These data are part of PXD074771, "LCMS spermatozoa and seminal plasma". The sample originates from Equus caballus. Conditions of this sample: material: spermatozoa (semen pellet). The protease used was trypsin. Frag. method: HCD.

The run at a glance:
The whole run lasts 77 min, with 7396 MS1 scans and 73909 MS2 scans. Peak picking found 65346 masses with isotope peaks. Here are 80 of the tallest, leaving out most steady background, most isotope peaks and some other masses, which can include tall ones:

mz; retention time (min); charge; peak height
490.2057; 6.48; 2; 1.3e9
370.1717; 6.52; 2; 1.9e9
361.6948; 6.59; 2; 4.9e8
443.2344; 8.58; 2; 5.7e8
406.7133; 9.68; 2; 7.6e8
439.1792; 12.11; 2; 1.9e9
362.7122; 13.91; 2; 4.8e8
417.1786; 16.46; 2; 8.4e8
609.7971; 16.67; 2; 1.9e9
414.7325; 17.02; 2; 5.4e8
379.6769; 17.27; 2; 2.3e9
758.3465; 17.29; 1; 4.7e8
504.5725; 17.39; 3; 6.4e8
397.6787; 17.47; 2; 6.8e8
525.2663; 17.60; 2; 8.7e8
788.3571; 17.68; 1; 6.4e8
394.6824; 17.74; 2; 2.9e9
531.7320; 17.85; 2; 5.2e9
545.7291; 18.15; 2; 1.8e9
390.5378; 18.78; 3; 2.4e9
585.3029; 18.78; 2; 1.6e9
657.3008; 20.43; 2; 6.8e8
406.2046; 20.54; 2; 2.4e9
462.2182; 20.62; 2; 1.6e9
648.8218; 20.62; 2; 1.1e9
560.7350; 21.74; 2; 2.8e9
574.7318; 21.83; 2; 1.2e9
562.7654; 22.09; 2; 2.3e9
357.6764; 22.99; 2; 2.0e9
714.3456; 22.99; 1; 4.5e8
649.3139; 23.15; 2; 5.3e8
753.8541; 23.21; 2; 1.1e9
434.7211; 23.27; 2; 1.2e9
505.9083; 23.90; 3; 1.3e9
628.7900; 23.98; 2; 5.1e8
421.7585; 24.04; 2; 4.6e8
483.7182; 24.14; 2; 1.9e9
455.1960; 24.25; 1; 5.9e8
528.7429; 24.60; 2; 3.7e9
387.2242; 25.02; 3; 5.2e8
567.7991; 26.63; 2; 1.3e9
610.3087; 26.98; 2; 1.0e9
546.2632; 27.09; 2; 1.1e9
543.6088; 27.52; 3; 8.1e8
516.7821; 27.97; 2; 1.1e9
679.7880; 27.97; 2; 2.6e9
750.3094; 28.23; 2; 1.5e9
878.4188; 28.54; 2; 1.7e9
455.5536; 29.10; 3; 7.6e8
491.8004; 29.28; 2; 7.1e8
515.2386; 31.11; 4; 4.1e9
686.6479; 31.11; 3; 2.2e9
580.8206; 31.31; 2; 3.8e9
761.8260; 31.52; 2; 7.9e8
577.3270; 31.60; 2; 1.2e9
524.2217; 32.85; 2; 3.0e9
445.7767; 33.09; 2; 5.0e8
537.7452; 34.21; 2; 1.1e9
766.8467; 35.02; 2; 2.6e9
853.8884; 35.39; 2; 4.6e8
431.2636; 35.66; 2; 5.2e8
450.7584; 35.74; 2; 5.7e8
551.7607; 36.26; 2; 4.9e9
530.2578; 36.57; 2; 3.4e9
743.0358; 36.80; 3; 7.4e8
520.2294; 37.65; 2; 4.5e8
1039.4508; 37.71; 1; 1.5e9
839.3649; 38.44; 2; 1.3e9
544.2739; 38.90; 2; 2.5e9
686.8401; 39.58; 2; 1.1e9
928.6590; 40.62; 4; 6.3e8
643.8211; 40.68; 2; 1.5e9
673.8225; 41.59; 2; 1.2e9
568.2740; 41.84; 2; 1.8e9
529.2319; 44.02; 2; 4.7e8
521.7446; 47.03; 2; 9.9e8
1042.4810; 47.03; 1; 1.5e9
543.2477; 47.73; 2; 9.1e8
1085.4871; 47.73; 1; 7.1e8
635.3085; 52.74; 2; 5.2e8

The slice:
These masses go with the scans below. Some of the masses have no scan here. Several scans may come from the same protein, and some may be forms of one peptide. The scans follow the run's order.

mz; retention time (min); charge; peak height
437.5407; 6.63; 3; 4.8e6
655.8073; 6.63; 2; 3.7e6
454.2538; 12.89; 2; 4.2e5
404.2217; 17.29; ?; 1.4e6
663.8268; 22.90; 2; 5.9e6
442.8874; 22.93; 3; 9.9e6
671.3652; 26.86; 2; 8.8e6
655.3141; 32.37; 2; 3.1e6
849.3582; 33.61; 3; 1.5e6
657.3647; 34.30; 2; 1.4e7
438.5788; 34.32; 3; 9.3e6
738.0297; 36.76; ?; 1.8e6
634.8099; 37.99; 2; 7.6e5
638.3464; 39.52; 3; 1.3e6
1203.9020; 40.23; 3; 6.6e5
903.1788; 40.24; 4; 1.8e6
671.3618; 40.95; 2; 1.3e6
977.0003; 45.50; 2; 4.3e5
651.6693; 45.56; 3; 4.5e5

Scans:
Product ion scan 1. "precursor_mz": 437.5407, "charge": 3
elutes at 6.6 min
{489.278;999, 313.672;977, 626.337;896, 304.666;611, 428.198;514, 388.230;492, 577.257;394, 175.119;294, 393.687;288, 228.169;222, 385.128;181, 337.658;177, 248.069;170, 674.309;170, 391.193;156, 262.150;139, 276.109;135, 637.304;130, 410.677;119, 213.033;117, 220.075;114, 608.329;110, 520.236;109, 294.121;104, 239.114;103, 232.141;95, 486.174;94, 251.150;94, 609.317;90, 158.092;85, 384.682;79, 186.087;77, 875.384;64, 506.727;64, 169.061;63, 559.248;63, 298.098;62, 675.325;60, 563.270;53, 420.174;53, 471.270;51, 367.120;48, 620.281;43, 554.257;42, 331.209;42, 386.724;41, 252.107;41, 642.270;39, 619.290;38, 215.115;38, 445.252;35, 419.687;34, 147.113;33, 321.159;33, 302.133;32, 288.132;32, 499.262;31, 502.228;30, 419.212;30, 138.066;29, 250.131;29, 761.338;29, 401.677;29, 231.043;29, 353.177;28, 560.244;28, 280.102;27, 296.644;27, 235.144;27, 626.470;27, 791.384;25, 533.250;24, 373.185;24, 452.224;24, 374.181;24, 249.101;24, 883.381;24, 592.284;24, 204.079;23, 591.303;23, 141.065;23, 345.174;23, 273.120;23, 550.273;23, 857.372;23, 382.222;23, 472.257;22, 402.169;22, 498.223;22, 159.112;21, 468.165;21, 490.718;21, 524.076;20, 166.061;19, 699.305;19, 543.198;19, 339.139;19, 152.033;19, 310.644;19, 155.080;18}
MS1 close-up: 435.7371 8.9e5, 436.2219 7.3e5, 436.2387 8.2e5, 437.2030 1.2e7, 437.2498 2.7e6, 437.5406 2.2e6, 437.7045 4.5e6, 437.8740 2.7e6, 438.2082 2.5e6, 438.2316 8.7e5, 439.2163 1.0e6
Peptide: GQLHNSPGEESR
Probability: 99%
Could also be: none close
Protein: Alkaline phosphatase (ALPL, A0A3Q2GYF5)
Fragment matches:
a2+: 158.092
b2-NH3+: 169.061
y1+: 175.119
b2+: 186.087
y4-NH3++: 252.107
y2+: 262.150
b6-NH3++: 310.644
y6++: 337.658
internal HNS: 339.139
y3-H2O+: 373.185
y3+: 391.193
internal LHNS: 452.224
y4-H2O+: 502.228
y9++: 506.727
y4+: 520.236
b5-NH3+: 533.250
b5+: 550.273
y10-H2O++: 554.257
y5-H2O+: 559.248
y10++: 563.270
y5+: 577.257
b6-H2O+: 619.290
b6-NH3+: 620.281
b6+: 637.304
y6+: 674.309
y7+: 761.338
b8+: 791.384
y8-H2O+: 857.372
y8+: 875.384
Probable second peptide in the scan: SC[Carbamidomethyl]HTGVGR/2 at m/z 437.20, with y2+ 232.141, b2+ 248.069, y3+ 331.209, b3+ 385.128, y4+ 388.230, b4+ 486.174, y5+ 489.278, b5+ 543.198, y6+ 626.337, b6+ 642.270

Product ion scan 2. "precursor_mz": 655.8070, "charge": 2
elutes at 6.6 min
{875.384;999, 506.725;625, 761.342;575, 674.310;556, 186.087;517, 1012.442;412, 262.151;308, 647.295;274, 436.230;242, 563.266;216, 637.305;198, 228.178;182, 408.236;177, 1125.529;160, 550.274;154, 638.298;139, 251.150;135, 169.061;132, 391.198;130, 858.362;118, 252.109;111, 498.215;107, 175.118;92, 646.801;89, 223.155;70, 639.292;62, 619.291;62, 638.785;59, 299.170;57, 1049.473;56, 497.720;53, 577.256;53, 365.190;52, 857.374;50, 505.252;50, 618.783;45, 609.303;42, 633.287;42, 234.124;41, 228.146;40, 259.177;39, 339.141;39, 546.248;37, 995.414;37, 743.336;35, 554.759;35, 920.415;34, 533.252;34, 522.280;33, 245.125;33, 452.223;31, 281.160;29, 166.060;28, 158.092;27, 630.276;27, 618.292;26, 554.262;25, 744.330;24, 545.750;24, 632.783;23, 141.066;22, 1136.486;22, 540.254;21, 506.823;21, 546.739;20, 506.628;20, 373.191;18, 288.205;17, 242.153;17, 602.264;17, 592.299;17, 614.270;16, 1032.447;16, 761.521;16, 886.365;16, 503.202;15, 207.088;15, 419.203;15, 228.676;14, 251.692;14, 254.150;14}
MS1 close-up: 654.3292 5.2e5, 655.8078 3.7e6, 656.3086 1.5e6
Same neutral mass as scan 1, in a different charge state and at about the same time. Recurring here: scan 1's y2+, y3+, y5+, y6+, y7+, y8+, y9++ and y10++.
Peptide: GQLHNSPGEESR
Probability: 99%
Could also be: none close
Protein: Alkaline phosphatase (ALPL, A0A3Q2GYF5)
Fragment matches:
a2+: 158.092
b2-NH3+: 169.061
y1+: 175.118
b2+: 186.087
internal LH-CO: 223.155
y2-NH3+: 245.125
internal LH: 251.150
internal HN: 252.109
y2+: 262.151
b3-H2O+: 281.160
b3+: 299.170
internal HNS: 339.141
internal LHN: 365.190
y3+: 391.198
a4+: 408.236
b4-NH3+: 419.203
b4+: 436.230
internal LHNS: 452.223
y9-H2O++: 497.720
y9-NH3++: 498.215
y9++: 506.725
a5+: 522.280
b5-NH3+: 533.252
b5+: 550.274
y10-H2O++: 554.262
y10-NH3++: 554.759
y10++: 563.266
y5+: 577.256
y11-H2O++: 618.292
y11-NH3++: 618.783
b6-H2O+: 619.291
b6+: 637.305
precursor-H2O++: 646.801
precursor-NH3++: 647.295
y6+: 674.310
y7-H2O+: 743.336
y7+: 761.342
y8-H2O+: 857.374
y8-NH3+: 858.362
y8+: 875.384
b9+: 920.415
y9-NH3+: 995.414
y9+: 1012.442
b10-NH3+: 1032.447
b10+: 1049.473
y10+: 1125.529
b11+: 1136.486

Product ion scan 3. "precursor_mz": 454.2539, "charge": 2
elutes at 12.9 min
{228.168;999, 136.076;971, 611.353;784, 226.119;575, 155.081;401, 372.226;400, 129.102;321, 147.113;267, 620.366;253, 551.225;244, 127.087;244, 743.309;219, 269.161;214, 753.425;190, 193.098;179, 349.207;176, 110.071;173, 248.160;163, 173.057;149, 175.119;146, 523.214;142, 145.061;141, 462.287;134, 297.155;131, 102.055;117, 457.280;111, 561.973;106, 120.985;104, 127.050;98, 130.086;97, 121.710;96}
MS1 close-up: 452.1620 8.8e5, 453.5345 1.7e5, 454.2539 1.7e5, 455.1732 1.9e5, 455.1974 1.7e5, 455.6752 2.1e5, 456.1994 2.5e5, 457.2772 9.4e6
Peptide: GPAAPAAPQK
Probability: 85%
Could also be: none close
Protein: Golgi associated RAB2 interactor family member 5B (GARIN5B, F7BGV3)
Fragment matches:
a2+: 127.087
y1-H2O+: 129.102
y1-NH3+: 130.086
y1+: 147.113
b2+: 155.081
b3+: 226.119
a4+: 269.161
b4+: 297.155
y3+: 372.226
y6+: 611.353
y8+: 753.425

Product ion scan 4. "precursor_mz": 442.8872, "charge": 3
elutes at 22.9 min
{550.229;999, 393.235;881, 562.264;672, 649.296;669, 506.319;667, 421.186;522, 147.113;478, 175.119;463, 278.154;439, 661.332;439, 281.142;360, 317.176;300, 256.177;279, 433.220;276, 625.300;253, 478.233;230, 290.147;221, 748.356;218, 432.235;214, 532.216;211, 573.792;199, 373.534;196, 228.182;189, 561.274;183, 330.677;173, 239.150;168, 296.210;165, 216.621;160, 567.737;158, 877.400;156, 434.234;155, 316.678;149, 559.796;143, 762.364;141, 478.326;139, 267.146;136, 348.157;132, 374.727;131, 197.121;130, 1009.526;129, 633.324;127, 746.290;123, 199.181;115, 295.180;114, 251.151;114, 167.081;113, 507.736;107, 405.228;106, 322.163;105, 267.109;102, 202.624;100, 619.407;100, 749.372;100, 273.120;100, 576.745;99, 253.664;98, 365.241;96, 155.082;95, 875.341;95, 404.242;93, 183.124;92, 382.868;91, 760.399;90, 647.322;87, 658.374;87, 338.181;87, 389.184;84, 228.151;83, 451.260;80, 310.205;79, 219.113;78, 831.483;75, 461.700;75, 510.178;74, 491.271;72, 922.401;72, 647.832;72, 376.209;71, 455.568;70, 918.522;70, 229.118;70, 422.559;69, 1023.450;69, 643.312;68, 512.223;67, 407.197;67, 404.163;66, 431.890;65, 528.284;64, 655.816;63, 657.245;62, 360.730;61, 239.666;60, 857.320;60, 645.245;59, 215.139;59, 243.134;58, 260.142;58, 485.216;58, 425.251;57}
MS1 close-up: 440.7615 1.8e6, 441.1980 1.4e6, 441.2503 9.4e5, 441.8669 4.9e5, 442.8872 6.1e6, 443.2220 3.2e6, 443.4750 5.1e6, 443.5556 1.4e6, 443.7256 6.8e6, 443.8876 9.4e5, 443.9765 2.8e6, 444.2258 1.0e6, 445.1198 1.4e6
Peptide: QALHEVVEMDR
Probability: 99%
Could also be: none close
Protein: Alkaline phosphatase (ALPL, A0A3Q2GYF5)
Fragment matches:
y1+: 175.119
b4-H2O++: 216.621
y2-NH3+: 273.120
b5-H2O++: 281.142
y2+: 290.147
b3-H2O+: 295.180
b6-H2O++: 330.677
y3-NH3+: 404.163
y3+: 421.186
b4-H2O+: 432.235
b4-NH3+: 433.220
y8++: 507.736
y4-H2O+: 532.216
y4+: 550.229
b5-H2O+: 561.274
b5-NH3+: 562.264
y5+: 649.296
b6-NH3+: 661.332
y6+: 748.356
b7-NH3+: 760.399
y7+: 877.400

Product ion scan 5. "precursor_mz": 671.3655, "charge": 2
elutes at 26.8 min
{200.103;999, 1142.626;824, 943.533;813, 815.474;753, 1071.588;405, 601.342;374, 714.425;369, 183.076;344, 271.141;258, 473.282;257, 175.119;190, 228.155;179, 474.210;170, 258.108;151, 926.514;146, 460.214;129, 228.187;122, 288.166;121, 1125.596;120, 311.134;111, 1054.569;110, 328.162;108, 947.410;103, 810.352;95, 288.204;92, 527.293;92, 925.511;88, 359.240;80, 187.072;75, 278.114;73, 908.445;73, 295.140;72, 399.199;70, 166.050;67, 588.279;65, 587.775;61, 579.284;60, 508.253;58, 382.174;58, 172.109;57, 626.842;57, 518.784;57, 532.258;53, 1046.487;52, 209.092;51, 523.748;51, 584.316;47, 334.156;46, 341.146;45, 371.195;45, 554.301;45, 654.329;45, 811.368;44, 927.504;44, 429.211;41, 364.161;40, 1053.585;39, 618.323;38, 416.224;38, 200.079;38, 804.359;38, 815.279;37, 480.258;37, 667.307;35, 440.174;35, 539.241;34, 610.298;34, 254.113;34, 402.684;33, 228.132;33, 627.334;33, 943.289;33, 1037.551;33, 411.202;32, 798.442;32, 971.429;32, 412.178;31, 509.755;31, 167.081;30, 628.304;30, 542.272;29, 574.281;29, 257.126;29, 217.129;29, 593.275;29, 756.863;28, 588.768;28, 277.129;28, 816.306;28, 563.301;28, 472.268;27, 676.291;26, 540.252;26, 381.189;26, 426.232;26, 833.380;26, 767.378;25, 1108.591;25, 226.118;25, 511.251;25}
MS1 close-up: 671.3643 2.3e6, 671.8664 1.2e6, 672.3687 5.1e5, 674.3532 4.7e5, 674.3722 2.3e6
Peptide: AQAQQTLQNALR
Probability: 99%
Could also be: none close
Protein: Alkaline phosphatase (ALPL, A0A3Q2GYF5)
Fragment matches:
a2+: 172.109
y1+: 175.119
b2-NH3+: 183.076
b2+: 200.103
b3-NH3+: 254.113
internal QQ: 257.126
b3+: 271.141
y2+: 288.204
internal QAQ: 328.162
y3+: 359.240
b4-H2O+: 381.189
b4-NH3+: 382.174
b4+: 399.199
internal AQQT: 429.211
y8++: 472.268
y4+: 473.282
y9-H2O++: 527.293
y10-NH3++: 563.301
y5-NH3+: 584.316
y5+: 601.342
b6-H2O+: 610.298
y11-H2O++: 626.842
y11-NH3++: 627.334
b6+: 628.304
y6+: 714.425
y7-NH3+: 798.442
y7+: 815.474
y8-NH3+: 926.514
y8+: 943.533
y9-H2O+: 1053.585
y9-NH3+: 1054.569
y9+: 1071.588
y10-NH3+: 1125.596
y10+: 1142.626

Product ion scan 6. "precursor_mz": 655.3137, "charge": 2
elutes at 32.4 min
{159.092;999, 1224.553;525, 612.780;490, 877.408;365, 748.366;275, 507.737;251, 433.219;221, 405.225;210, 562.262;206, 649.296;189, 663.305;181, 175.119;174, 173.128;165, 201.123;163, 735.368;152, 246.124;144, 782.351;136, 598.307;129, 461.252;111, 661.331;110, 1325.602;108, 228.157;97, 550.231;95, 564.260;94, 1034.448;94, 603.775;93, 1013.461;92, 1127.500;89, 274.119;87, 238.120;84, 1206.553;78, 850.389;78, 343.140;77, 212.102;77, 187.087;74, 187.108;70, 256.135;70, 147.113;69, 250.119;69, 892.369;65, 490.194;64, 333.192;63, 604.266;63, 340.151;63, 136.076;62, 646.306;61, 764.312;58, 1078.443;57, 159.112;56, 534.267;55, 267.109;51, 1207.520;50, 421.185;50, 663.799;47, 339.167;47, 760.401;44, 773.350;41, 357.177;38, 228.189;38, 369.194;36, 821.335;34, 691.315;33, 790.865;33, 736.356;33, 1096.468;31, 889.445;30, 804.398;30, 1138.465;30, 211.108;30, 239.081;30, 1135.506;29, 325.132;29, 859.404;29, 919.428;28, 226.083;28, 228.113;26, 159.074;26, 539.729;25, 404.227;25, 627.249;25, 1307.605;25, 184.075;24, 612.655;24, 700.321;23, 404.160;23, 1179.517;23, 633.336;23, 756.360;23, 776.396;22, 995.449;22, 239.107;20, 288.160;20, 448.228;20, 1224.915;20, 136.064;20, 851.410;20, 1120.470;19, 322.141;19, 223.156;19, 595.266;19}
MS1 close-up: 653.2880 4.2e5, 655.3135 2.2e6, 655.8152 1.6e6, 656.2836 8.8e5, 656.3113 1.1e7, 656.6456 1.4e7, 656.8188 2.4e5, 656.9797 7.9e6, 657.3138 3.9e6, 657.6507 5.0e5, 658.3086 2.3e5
Against scan 4, the neutral mass is about 17.03 Da lighter. Shared peaks include that scan's y1+, y3+, y4+, y5+, y6+, y7+ and y8++.
Peptide: [Gln->pyro-Glu]-QALHEVVEMDR
Probability: 99%
Could also be: none close
Protein: Alkaline phosphatase (ALPL, A0A3Q2GYF5)
Fragment matches:
y1+: 175.119
y3-NH3+: 404.160
a4+: 405.225
y3+: 421.185
b4+: 433.219
y8++: 507.737
a5+: 534.267
y4+: 550.231
b5+: 562.262
a6+: 633.336
precursor-H2O++: 646.306
y5+: 649.296
b6+: 661.331
y6+: 748.366
b7+: 760.401
y7-H2O+: 859.404
y7+: 877.408
b8+: 889.445
b10+: 1135.506
Probable second peptide in the scan: NYDDIQDSWR/2 at m/z 656.28, with y3+ 448.228, y5+ 691.315, y6+ 804.398, y7+ 919.428, y8+ 1034.448

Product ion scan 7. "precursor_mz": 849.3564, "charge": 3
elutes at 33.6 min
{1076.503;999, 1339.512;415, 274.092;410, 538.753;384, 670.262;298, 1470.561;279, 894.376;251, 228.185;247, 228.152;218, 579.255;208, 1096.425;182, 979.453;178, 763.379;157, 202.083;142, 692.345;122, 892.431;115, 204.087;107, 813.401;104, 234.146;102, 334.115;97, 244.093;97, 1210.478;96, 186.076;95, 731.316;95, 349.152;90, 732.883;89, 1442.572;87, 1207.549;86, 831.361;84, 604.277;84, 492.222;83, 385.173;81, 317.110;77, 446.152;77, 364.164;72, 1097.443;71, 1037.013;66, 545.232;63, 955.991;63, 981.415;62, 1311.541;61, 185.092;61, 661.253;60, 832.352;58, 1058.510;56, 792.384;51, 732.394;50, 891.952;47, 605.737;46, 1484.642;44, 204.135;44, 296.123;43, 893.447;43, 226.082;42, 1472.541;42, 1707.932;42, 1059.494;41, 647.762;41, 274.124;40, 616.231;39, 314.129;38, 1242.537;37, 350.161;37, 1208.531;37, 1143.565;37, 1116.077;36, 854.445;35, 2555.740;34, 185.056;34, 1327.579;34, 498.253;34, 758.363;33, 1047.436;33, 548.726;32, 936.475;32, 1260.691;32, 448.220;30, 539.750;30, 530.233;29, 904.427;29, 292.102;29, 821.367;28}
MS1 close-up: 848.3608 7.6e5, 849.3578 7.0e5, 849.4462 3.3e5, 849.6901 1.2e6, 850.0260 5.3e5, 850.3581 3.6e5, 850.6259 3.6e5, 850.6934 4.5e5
Peptide: SADRDWYSDNEMPSEALSQGC[Carbamidomethyl]K
Probability: 99%
Could also be: none close
Protein: Alkaline phosphatase (ALPL, A0A3Q2GYF5)
Fragment matches:
internal PS: 185.092
internal NE-H2O: 226.082
internal NE: 244.093
internal SDN: 317.110
y3+: 364.164
internal PSEA: 385.173
internal SDNE: 446.152
y4+: 492.222
y10-NH3++: 530.233
y10++: 538.753
b5+: 545.232
b9++: 548.726
y5+: 579.255
y11++: 604.277
b10++: 605.737
b11-H2O++: 661.253
b11++: 670.262
y6+: 692.345
b6+: 731.316
y7+: 763.379
y8+: 892.431
b7+: 894.376
y9+: 979.453
b8+: 981.415
y10-H2O+: 1058.510
y10-NH3+: 1059.494
y10+: 1076.503
b9+: 1096.425
y11+: 1207.549
b10+: 1210.478
b11+: 1339.512
a12+: 1442.572
b12+: 1470.561

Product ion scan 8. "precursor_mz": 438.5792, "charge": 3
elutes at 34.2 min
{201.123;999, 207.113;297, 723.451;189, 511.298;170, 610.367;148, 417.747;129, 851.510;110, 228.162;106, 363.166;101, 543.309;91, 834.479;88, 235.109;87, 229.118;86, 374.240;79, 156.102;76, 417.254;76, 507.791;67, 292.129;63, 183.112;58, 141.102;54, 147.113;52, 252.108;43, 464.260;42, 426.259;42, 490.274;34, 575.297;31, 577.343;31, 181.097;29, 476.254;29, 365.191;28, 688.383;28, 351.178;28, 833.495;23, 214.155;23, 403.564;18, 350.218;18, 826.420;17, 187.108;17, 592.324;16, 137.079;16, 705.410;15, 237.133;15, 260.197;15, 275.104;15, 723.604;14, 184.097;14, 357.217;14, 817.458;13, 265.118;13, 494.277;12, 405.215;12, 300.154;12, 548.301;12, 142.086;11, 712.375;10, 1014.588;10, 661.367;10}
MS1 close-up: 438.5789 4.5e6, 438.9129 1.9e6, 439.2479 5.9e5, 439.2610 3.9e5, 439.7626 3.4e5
Peptide: DIAYQLVHNIK
Probability: 99%
Could also be: none close
Protein: Alkaline phosphatase (ALPL, A0A3Q2GYF5)
Fragment matches:
y1+: 147.113
a2+: 201.123
internal AY-CO: 207.113
b2+: 229.118
internal AY: 235.109
internal VH: 237.133
internal HN: 252.108
y2+: 260.197
internal YQ: 292.129
b3+: 300.154
internal LVH: 350.218
internal VHN: 351.178
y3-NH3+: 357.217
internal AYQ: 363.166
internal HNI: 365.191
y3+: 374.240
internal YQL: 405.215
y7-NH3++: 417.747
y7++: 426.259
internal LVHN: 464.260
internal IAYQ: 476.254
y4-NH3+: 494.277
y8++: 507.791
y4+: 511.298
y9++: 543.309
y5+: 610.367
y6+: 723.451
y7-NH3+: 834.479
y7+: 851.510

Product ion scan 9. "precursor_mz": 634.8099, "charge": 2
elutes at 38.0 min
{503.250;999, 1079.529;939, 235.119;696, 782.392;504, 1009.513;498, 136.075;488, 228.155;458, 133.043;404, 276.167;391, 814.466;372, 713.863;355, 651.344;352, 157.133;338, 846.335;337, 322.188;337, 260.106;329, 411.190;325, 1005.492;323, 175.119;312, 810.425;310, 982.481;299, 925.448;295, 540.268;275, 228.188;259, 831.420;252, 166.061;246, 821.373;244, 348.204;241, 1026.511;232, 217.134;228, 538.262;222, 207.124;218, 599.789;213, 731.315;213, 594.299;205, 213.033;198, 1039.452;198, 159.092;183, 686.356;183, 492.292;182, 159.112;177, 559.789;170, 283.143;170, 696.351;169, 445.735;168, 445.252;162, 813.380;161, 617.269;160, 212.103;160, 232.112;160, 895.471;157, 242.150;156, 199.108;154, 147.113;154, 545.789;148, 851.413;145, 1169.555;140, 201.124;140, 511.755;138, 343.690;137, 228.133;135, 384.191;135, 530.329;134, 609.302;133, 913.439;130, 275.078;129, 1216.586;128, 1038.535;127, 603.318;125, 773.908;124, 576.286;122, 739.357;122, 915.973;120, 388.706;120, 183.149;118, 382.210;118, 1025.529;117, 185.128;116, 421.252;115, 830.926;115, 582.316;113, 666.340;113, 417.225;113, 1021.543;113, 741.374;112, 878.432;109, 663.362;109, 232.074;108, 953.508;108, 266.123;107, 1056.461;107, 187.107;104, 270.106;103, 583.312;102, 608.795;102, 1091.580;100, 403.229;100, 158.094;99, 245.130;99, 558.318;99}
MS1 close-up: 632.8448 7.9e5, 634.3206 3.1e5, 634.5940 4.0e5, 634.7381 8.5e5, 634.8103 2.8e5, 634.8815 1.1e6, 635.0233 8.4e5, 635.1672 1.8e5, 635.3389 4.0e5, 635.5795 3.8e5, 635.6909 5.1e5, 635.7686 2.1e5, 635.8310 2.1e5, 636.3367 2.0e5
Peptide: VC[Carbamidomethyl]NLMIFDTR
Probability: 99%
Could also be: none close
Protein: MANSC domain containing 1 (MANSC1, A0A5F5Q0C3)
Fragment matches:
C(cam) immonium: 133.043
y1-NH3+: 158.094
y1+: 175.119
a2+: 232.112
b2+: 260.106
y2+: 276.167
y4+: 538.262
y5+: 651.344
y6+: 782.392
b7+: 878.432
y7+: 895.471
y8+: 1009.513
y9+: 1169.555

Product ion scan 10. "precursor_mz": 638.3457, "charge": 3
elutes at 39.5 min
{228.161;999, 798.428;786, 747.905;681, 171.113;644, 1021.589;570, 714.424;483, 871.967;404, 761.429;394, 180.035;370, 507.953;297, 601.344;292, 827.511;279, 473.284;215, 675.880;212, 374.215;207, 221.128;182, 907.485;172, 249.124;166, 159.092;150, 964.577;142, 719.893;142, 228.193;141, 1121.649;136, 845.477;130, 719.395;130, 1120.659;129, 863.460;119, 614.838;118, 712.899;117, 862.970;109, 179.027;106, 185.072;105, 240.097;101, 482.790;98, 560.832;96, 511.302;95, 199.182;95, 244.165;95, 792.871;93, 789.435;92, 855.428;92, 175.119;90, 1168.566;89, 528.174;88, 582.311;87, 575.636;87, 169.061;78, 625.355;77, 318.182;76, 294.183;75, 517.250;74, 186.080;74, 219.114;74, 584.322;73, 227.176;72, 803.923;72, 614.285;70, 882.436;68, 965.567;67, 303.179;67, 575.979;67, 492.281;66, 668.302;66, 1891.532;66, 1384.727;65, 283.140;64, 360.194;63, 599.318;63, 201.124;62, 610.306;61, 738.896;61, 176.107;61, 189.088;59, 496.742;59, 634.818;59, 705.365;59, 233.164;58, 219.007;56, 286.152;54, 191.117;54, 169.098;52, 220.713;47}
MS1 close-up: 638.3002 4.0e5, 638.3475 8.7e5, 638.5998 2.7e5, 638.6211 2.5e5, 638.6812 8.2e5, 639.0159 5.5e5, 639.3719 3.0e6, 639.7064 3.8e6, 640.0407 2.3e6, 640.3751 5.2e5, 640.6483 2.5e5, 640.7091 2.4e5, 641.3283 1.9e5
Peptide: VAFTGSTEVGHLIQVAAGR
Probability: 99%
Could also be: none close
Protein: Aldehyde dehydrogenase, mitochondrial (ALDH2, P12762)
Fragment matches:
b2+: 171.113
y1+: 175.119
internal ST: 189.088
internal AF-CO: 191.117
internal LI-CO: 199.182
internal AF: 219.114
internal FT-CO: 221.128
internal LI: 227.176
internal FT: 249.124
y3-NH3+: 286.152
y3+: 303.179
b3+: 318.182
y4+: 374.215
y5+: 473.284
y9++: 482.790
y10++: 511.302
y11++: 560.832
y6-NH3+: 584.322
y6+: 601.344
y12++: 625.355
y13++: 675.880
y7+: 714.424
y14++: 719.395
y14++ isotope: 719.893
y15-H2O++: 738.896
y15++: 747.905
y16++: 798.428
y8+: 827.511
y17-NH3++: 863.460
y17++: 871.967
y18++: 907.485
y9+: 964.577
y10+: 1021.589
y11+: 1120.659

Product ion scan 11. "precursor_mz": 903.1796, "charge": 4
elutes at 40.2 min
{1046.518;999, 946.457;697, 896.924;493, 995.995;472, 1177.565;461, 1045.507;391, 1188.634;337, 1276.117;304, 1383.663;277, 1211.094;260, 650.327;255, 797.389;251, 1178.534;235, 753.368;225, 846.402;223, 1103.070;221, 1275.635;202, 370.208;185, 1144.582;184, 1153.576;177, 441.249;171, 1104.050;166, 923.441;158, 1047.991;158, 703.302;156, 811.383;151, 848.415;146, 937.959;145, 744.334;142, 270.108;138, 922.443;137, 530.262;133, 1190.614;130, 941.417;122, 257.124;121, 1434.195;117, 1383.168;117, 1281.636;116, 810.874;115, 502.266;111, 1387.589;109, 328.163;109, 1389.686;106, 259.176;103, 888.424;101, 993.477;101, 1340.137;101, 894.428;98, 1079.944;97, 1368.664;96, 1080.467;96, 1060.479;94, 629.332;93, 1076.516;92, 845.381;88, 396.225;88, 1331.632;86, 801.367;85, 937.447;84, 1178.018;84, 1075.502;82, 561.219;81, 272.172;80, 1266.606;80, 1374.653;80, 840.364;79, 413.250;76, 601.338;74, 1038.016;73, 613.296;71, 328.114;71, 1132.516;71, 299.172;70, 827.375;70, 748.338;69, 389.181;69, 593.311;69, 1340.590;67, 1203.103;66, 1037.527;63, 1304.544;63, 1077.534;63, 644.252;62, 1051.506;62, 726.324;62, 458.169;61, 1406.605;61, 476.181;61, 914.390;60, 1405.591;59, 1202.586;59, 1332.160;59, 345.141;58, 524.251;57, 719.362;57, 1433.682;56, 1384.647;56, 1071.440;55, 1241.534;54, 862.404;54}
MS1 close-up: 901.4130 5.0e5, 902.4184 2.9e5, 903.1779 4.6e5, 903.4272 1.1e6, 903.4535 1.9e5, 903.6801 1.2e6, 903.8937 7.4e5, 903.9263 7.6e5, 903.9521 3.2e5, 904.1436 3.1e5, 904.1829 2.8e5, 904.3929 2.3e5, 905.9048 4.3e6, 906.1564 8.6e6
Peptide: AIGQAGDMTSQEDTLTVVTADHSHVFTFGGYTPR
Probability: 99%
Could also be: none close
Protein: Alkaline phosphatase (ALPL, A0A3Q2GYF5)
Fragment matches:
internal GQA: 257.124
y2+: 272.172
internal IGQ: 299.172
internal SQE: 345.141
b4+: 370.208
a5+: 413.250
b5+: 441.249
y5+: 593.311
b7+: 613.296
y6+: 650.327
b8-H2O+: 726.324
b8+: 744.334
y13++: 753.368
y7+: 797.389
y14++: 810.874
b9-H2O+: 827.375
b9+: 845.381
y15++: 846.402
y16-NH3++: 888.424
y16++: 896.924
y25+++: 922.443
y17-H2O++: 937.447
y17-NH3++: 937.959
y17++: 946.457
y18++: 995.995
y19-NH3++: 1038.016
y9+: 1045.507
y19++: 1046.518
b11+: 1060.479
y20++: 1103.070
y10+: 1144.582
y21++: 1153.576
y22-NH3++: 1202.586
y22++: 1211.094
y23-H2O++: 1266.606
y23++: 1275.635
y11+: 1281.636
b13+: 1304.544
y12+: 1368.664
y25-NH3++: 1374.653
y25++: 1383.168
y25++ isotope: 1383.663
b14-H2O+: 1387.589
b14+: 1405.591
b14+ isotope: 1406.605
y26++: 1433.682
y26++ isotope: 1434.195
Probable second peptide in the scan: GPDFLVTEVENGGSLGSK/2 at m/z 903.45, with b3+ 270.108, b5+ 530.262, b6+ 629.332, y9+ 848.415, y11+ 1076.516, y12+ 1177.565

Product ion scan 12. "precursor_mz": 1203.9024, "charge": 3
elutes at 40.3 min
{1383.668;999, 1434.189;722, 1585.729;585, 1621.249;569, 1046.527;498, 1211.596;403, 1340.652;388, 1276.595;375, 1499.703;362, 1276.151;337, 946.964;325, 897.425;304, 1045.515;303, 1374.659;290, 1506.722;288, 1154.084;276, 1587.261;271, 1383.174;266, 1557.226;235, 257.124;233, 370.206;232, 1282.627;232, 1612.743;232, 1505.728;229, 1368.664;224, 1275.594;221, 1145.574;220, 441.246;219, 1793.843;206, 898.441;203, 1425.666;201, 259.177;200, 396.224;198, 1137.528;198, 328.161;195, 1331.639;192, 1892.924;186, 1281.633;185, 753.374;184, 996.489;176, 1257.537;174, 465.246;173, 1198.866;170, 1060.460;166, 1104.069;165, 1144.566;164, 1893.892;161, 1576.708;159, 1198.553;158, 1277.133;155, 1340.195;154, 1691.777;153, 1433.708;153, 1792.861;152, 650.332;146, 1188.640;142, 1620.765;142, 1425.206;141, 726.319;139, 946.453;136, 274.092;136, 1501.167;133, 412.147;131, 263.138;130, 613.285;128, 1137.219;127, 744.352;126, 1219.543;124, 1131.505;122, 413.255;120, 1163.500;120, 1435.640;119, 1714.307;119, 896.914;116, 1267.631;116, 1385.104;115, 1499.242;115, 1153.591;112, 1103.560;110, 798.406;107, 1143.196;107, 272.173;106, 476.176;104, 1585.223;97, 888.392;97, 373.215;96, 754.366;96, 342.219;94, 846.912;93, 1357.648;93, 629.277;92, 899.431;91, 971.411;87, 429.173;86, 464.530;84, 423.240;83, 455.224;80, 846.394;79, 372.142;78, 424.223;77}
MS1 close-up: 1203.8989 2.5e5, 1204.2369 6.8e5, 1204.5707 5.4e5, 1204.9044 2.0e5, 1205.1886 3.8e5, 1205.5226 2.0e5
Same neutral mass as scan 11, at another charge and at about the same time. Recurring here: scan 11's y13++, y15++, y16++, y17++, y19++, y21++, y25++ and y26++.
Peptide: AIGQAGDMTSQEDTLTVVTADHSHVFTFGGYTPR
Probability: 99%
Could also be: none close
Protein: Alkaline phosphatase (ALPL, A0A3Q2GYF5)
Fragment matches:
internal GQA: 257.124
y2+: 272.173
b4+: 370.206
y3+: 373.215
b5-H2O+: 423.240
b5-NH3+: 424.223
b5+: 441.246
b7+: 613.285
y6+: 650.332
b8-H2O+: 726.319
y13-H2O++: 744.352
y13++: 753.374
y15++: 846.394
y16++: 896.914
y8+: 898.441
y17++: 946.453
y9+: 1045.515
y19++: 1046.527
b11+: 1060.460
y10+: 1144.566
y10+ isotope: 1145.574
y21++: 1153.591
y21++ isotope: 1154.084
y23++: 1275.594
y11+: 1281.633
y11+ isotope: 1282.627
y12+: 1368.664
y25-NH3++: 1374.659
y25++: 1383.174
y26++: 1433.708
y13+: 1505.728
y13+ isotope: 1506.722
y29-NH3++: 1576.708
y29++: 1585.223
y14+: 1620.765
y15+: 1691.777
y16+: 1792.861

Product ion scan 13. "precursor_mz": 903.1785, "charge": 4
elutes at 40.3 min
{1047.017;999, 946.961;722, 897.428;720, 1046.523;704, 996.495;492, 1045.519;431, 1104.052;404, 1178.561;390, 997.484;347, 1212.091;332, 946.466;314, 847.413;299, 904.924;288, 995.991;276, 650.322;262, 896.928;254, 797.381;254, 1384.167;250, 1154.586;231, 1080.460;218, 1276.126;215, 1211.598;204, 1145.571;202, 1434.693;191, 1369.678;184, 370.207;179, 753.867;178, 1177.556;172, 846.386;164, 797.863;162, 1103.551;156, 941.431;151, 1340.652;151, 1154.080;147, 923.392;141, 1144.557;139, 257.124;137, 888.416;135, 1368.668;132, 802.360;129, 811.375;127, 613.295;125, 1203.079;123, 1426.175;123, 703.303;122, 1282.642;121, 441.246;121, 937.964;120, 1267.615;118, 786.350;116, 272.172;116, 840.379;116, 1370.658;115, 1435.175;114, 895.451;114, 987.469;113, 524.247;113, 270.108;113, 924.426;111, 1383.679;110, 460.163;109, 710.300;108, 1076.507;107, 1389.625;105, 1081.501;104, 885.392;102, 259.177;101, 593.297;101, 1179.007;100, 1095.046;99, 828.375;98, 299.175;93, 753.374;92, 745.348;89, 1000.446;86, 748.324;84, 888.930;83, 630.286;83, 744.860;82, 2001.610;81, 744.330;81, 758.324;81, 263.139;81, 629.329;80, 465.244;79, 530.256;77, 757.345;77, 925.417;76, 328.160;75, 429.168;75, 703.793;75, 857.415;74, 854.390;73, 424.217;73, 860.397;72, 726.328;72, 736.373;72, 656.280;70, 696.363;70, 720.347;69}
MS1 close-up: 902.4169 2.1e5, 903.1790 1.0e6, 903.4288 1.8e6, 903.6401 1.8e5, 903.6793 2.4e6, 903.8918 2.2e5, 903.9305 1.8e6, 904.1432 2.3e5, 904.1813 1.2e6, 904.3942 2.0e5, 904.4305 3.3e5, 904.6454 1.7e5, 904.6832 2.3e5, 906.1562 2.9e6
Same neutral mass as scan 12, in a different charge state and at about the same time. Recurring here: that scan's y9+, y10+, y12+, y13++, y15++, y16++, y17++ and y19++.
Peptide: AIGQAGDMTSQEDTLTVVTADHSHVFTFGGYTPR
Probability: 99%
Could also be: none close
Protein: Alkaline phosphatase (ALPL, A0A3Q2GYF5)
Fragment matches:
internal GQA: 257.124
y2+: 272.172
b4+: 370.207
b5-NH3+: 424.217
b5+: 441.246
y5+: 593.297
b7+: 613.295
y6+: 650.322
b8-H2O+: 726.328
b8+: 744.330
y13-NH3++: 744.860
y13++: 753.374
y7+: 797.381
y14-NH3++: 802.360
y15++: 846.386
y16-NH3++: 888.416
y16++: 896.928
y17++: 946.466
b28+++: 987.469
y18++: 995.991
y18++ isotope: 996.495
y9+: 1045.519
y19++: 1046.523
y19++ isotope: 1047.017
y10+: 1144.557
y12+: 1368.668
y12+ isotope: 1369.678

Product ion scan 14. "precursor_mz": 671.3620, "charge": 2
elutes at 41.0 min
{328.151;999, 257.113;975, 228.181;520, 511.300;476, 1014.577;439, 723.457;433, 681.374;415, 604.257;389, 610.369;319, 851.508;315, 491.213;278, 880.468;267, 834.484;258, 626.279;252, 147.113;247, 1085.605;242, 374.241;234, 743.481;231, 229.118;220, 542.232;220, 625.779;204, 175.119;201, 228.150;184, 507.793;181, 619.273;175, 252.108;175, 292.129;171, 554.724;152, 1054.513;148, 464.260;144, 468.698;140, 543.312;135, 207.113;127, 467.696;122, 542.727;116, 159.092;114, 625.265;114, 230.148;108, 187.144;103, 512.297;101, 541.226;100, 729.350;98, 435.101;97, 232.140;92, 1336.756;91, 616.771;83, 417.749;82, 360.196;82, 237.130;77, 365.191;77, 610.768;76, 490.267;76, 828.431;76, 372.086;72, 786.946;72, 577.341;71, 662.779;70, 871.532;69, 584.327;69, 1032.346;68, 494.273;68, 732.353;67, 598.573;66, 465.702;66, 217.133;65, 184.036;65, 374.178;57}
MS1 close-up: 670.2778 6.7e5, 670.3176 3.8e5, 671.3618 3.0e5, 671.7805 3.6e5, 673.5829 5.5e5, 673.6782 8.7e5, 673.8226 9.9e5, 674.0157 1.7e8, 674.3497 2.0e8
Relative to scan 8, this peptide measures about 27.99 Da heavier. The peaks in common include that scan's y1+, y3+, y4+, y5+, y6+, y7+, y8++ and y9++. Moved by the same mass: scan 8's b2+ to 257.113, b3+ to 328.151.
Peptide: [Formyl]-DIAYQLVHNIK
Probability: 90%
Could also be: none close
Protein: Alkaline phosphatase (ALPL, A0A3Q2GYF5)
Fragment matches:
y1+: 147.113
a2+: 229.118
internal HN: 252.108
b2+: 257.113
internal YQ: 292.129
b3+: 328.151
internal HNI: 365.191
y3+: 374.241
y7-NH3++: 417.749
internal LVHN: 464.260
b4+: 491.213
y4-NH3+: 494.273
y8++: 507.793
y4+: 511.300
y9++: 543.312
y5+: 610.369
b5+: 619.273
y6+: 723.457
b6+: 732.353
y7-NH3+: 834.484
y7+: 851.508
y8+: 1014.577
y9+: 1085.605

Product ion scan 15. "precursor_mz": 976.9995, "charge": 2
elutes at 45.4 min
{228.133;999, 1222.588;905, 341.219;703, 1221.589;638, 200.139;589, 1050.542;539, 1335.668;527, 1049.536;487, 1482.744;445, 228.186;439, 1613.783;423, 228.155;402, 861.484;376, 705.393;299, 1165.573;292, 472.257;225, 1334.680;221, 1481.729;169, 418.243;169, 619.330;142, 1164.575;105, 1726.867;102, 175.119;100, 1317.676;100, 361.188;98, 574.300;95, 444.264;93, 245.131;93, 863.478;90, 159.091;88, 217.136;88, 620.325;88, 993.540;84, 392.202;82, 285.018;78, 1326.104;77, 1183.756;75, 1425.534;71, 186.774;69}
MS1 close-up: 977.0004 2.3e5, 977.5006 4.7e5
Peptide: NIIMFLGDGMGVSTVTAAR
Probability: 99%
Could also be: none close
Protein: Alkaline phosphatase (ALPL, A0A3Q2GYF5)
Fragment matches:
y1+: 175.119
a2+: 200.139
internal IM-CO: 217.136
b2+: 228.133
internal IM: 245.131
b3+: 341.219
internal IMF: 392.202
y4+: 418.243
a4+: 444.264
b4+: 472.257
b5+: 619.330
y7+: 705.393
y9+: 861.484
y11+: 1049.536
y11+ isotope: 1050.542
y12+: 1164.575
y13+: 1221.589
y13+ isotope: 1222.588
y14+: 1334.680
b13+: 1335.668
y15+: 1481.729

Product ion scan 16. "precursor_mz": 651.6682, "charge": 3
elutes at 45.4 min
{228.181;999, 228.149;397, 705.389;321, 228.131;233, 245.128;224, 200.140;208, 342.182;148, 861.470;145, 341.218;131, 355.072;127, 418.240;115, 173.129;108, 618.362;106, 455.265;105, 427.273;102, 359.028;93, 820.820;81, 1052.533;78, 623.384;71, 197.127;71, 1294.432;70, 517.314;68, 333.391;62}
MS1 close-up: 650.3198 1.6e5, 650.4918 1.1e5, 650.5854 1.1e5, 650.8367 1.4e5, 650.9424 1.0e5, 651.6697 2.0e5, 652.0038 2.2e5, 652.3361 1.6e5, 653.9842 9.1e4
Same neutral mass as scan 15, at another charge and at about the same time. Shared peaks include scan 15's b2+, b3+, y4+, y7+ and y9+.
Peptide: NIIMFLGDGMGVSTVTAAR
Probability: 90%
Could also be: none close
Protein: Alkaline phosphatase (ALPL, A0A3Q2GYF5)
Fragment matches:
a2+: 200.140
b2+: 228.131
b3+: 341.218
y4+: 418.240
y5+: 517.314
y6+: 618.362
y7+: 705.389
y9+: 861.470

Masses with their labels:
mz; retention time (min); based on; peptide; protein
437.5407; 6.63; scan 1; GQLHNSPGEESR; ALPL
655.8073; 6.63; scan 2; GQLHNSPGEESR; ALPL
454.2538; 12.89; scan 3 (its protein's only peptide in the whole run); GPAAPAAPQK; GARIN5B (rests on one peptide)
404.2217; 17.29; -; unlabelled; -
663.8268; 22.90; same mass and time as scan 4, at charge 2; QALHEVVEMDR; ALPL
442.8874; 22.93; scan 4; QALHEVVEMDR; ALPL
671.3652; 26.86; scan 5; AQAQQTLQNALR; ALPL
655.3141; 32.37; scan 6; [Gln->pyro-Glu]-QALHEVVEMDR; ALPL
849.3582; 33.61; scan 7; SADRDWYSDNEMPSEALSQGC[Carbamidomethyl]K; ALPL
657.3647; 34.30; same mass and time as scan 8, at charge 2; DIAYQLVHNIK; ALPL
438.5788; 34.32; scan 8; DIAYQLVHNIK; ALPL
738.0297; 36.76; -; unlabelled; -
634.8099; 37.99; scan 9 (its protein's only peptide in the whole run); VC[Carbamidomethyl]NLMIFDTR; MANSC1 (rests on one peptide)
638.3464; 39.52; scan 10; VAFTGSTEVGHLIQVAAGR; ALDH2
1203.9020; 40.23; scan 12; AIGQAGDMTSQEDTLTVVTADHSHVFTFGGYTPR; ALPL
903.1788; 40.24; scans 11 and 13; AIGQAGDMTSQEDTLTVVTADHSHVFTFGGYTPR; ALPL
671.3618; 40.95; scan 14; [Formyl]-DIAYQLVHNIK; ALPL
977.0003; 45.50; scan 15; NIIMFLGDGMGVSTVTAAR; ALPL
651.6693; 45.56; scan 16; NIIMFLGDGMGVSTVTAAR; ALPL

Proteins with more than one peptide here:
- Scans 1, 2, 4, 5, 6, 7, 8, 11, 12, 13, 14, 15 and 16: 7 peptides of Alkaline phosphatase (ALPL, A0A3Q2GYF5). These scans cover residues 116-127, 138-156, 160-171, 266-298 and 432-476 of its 609 residues.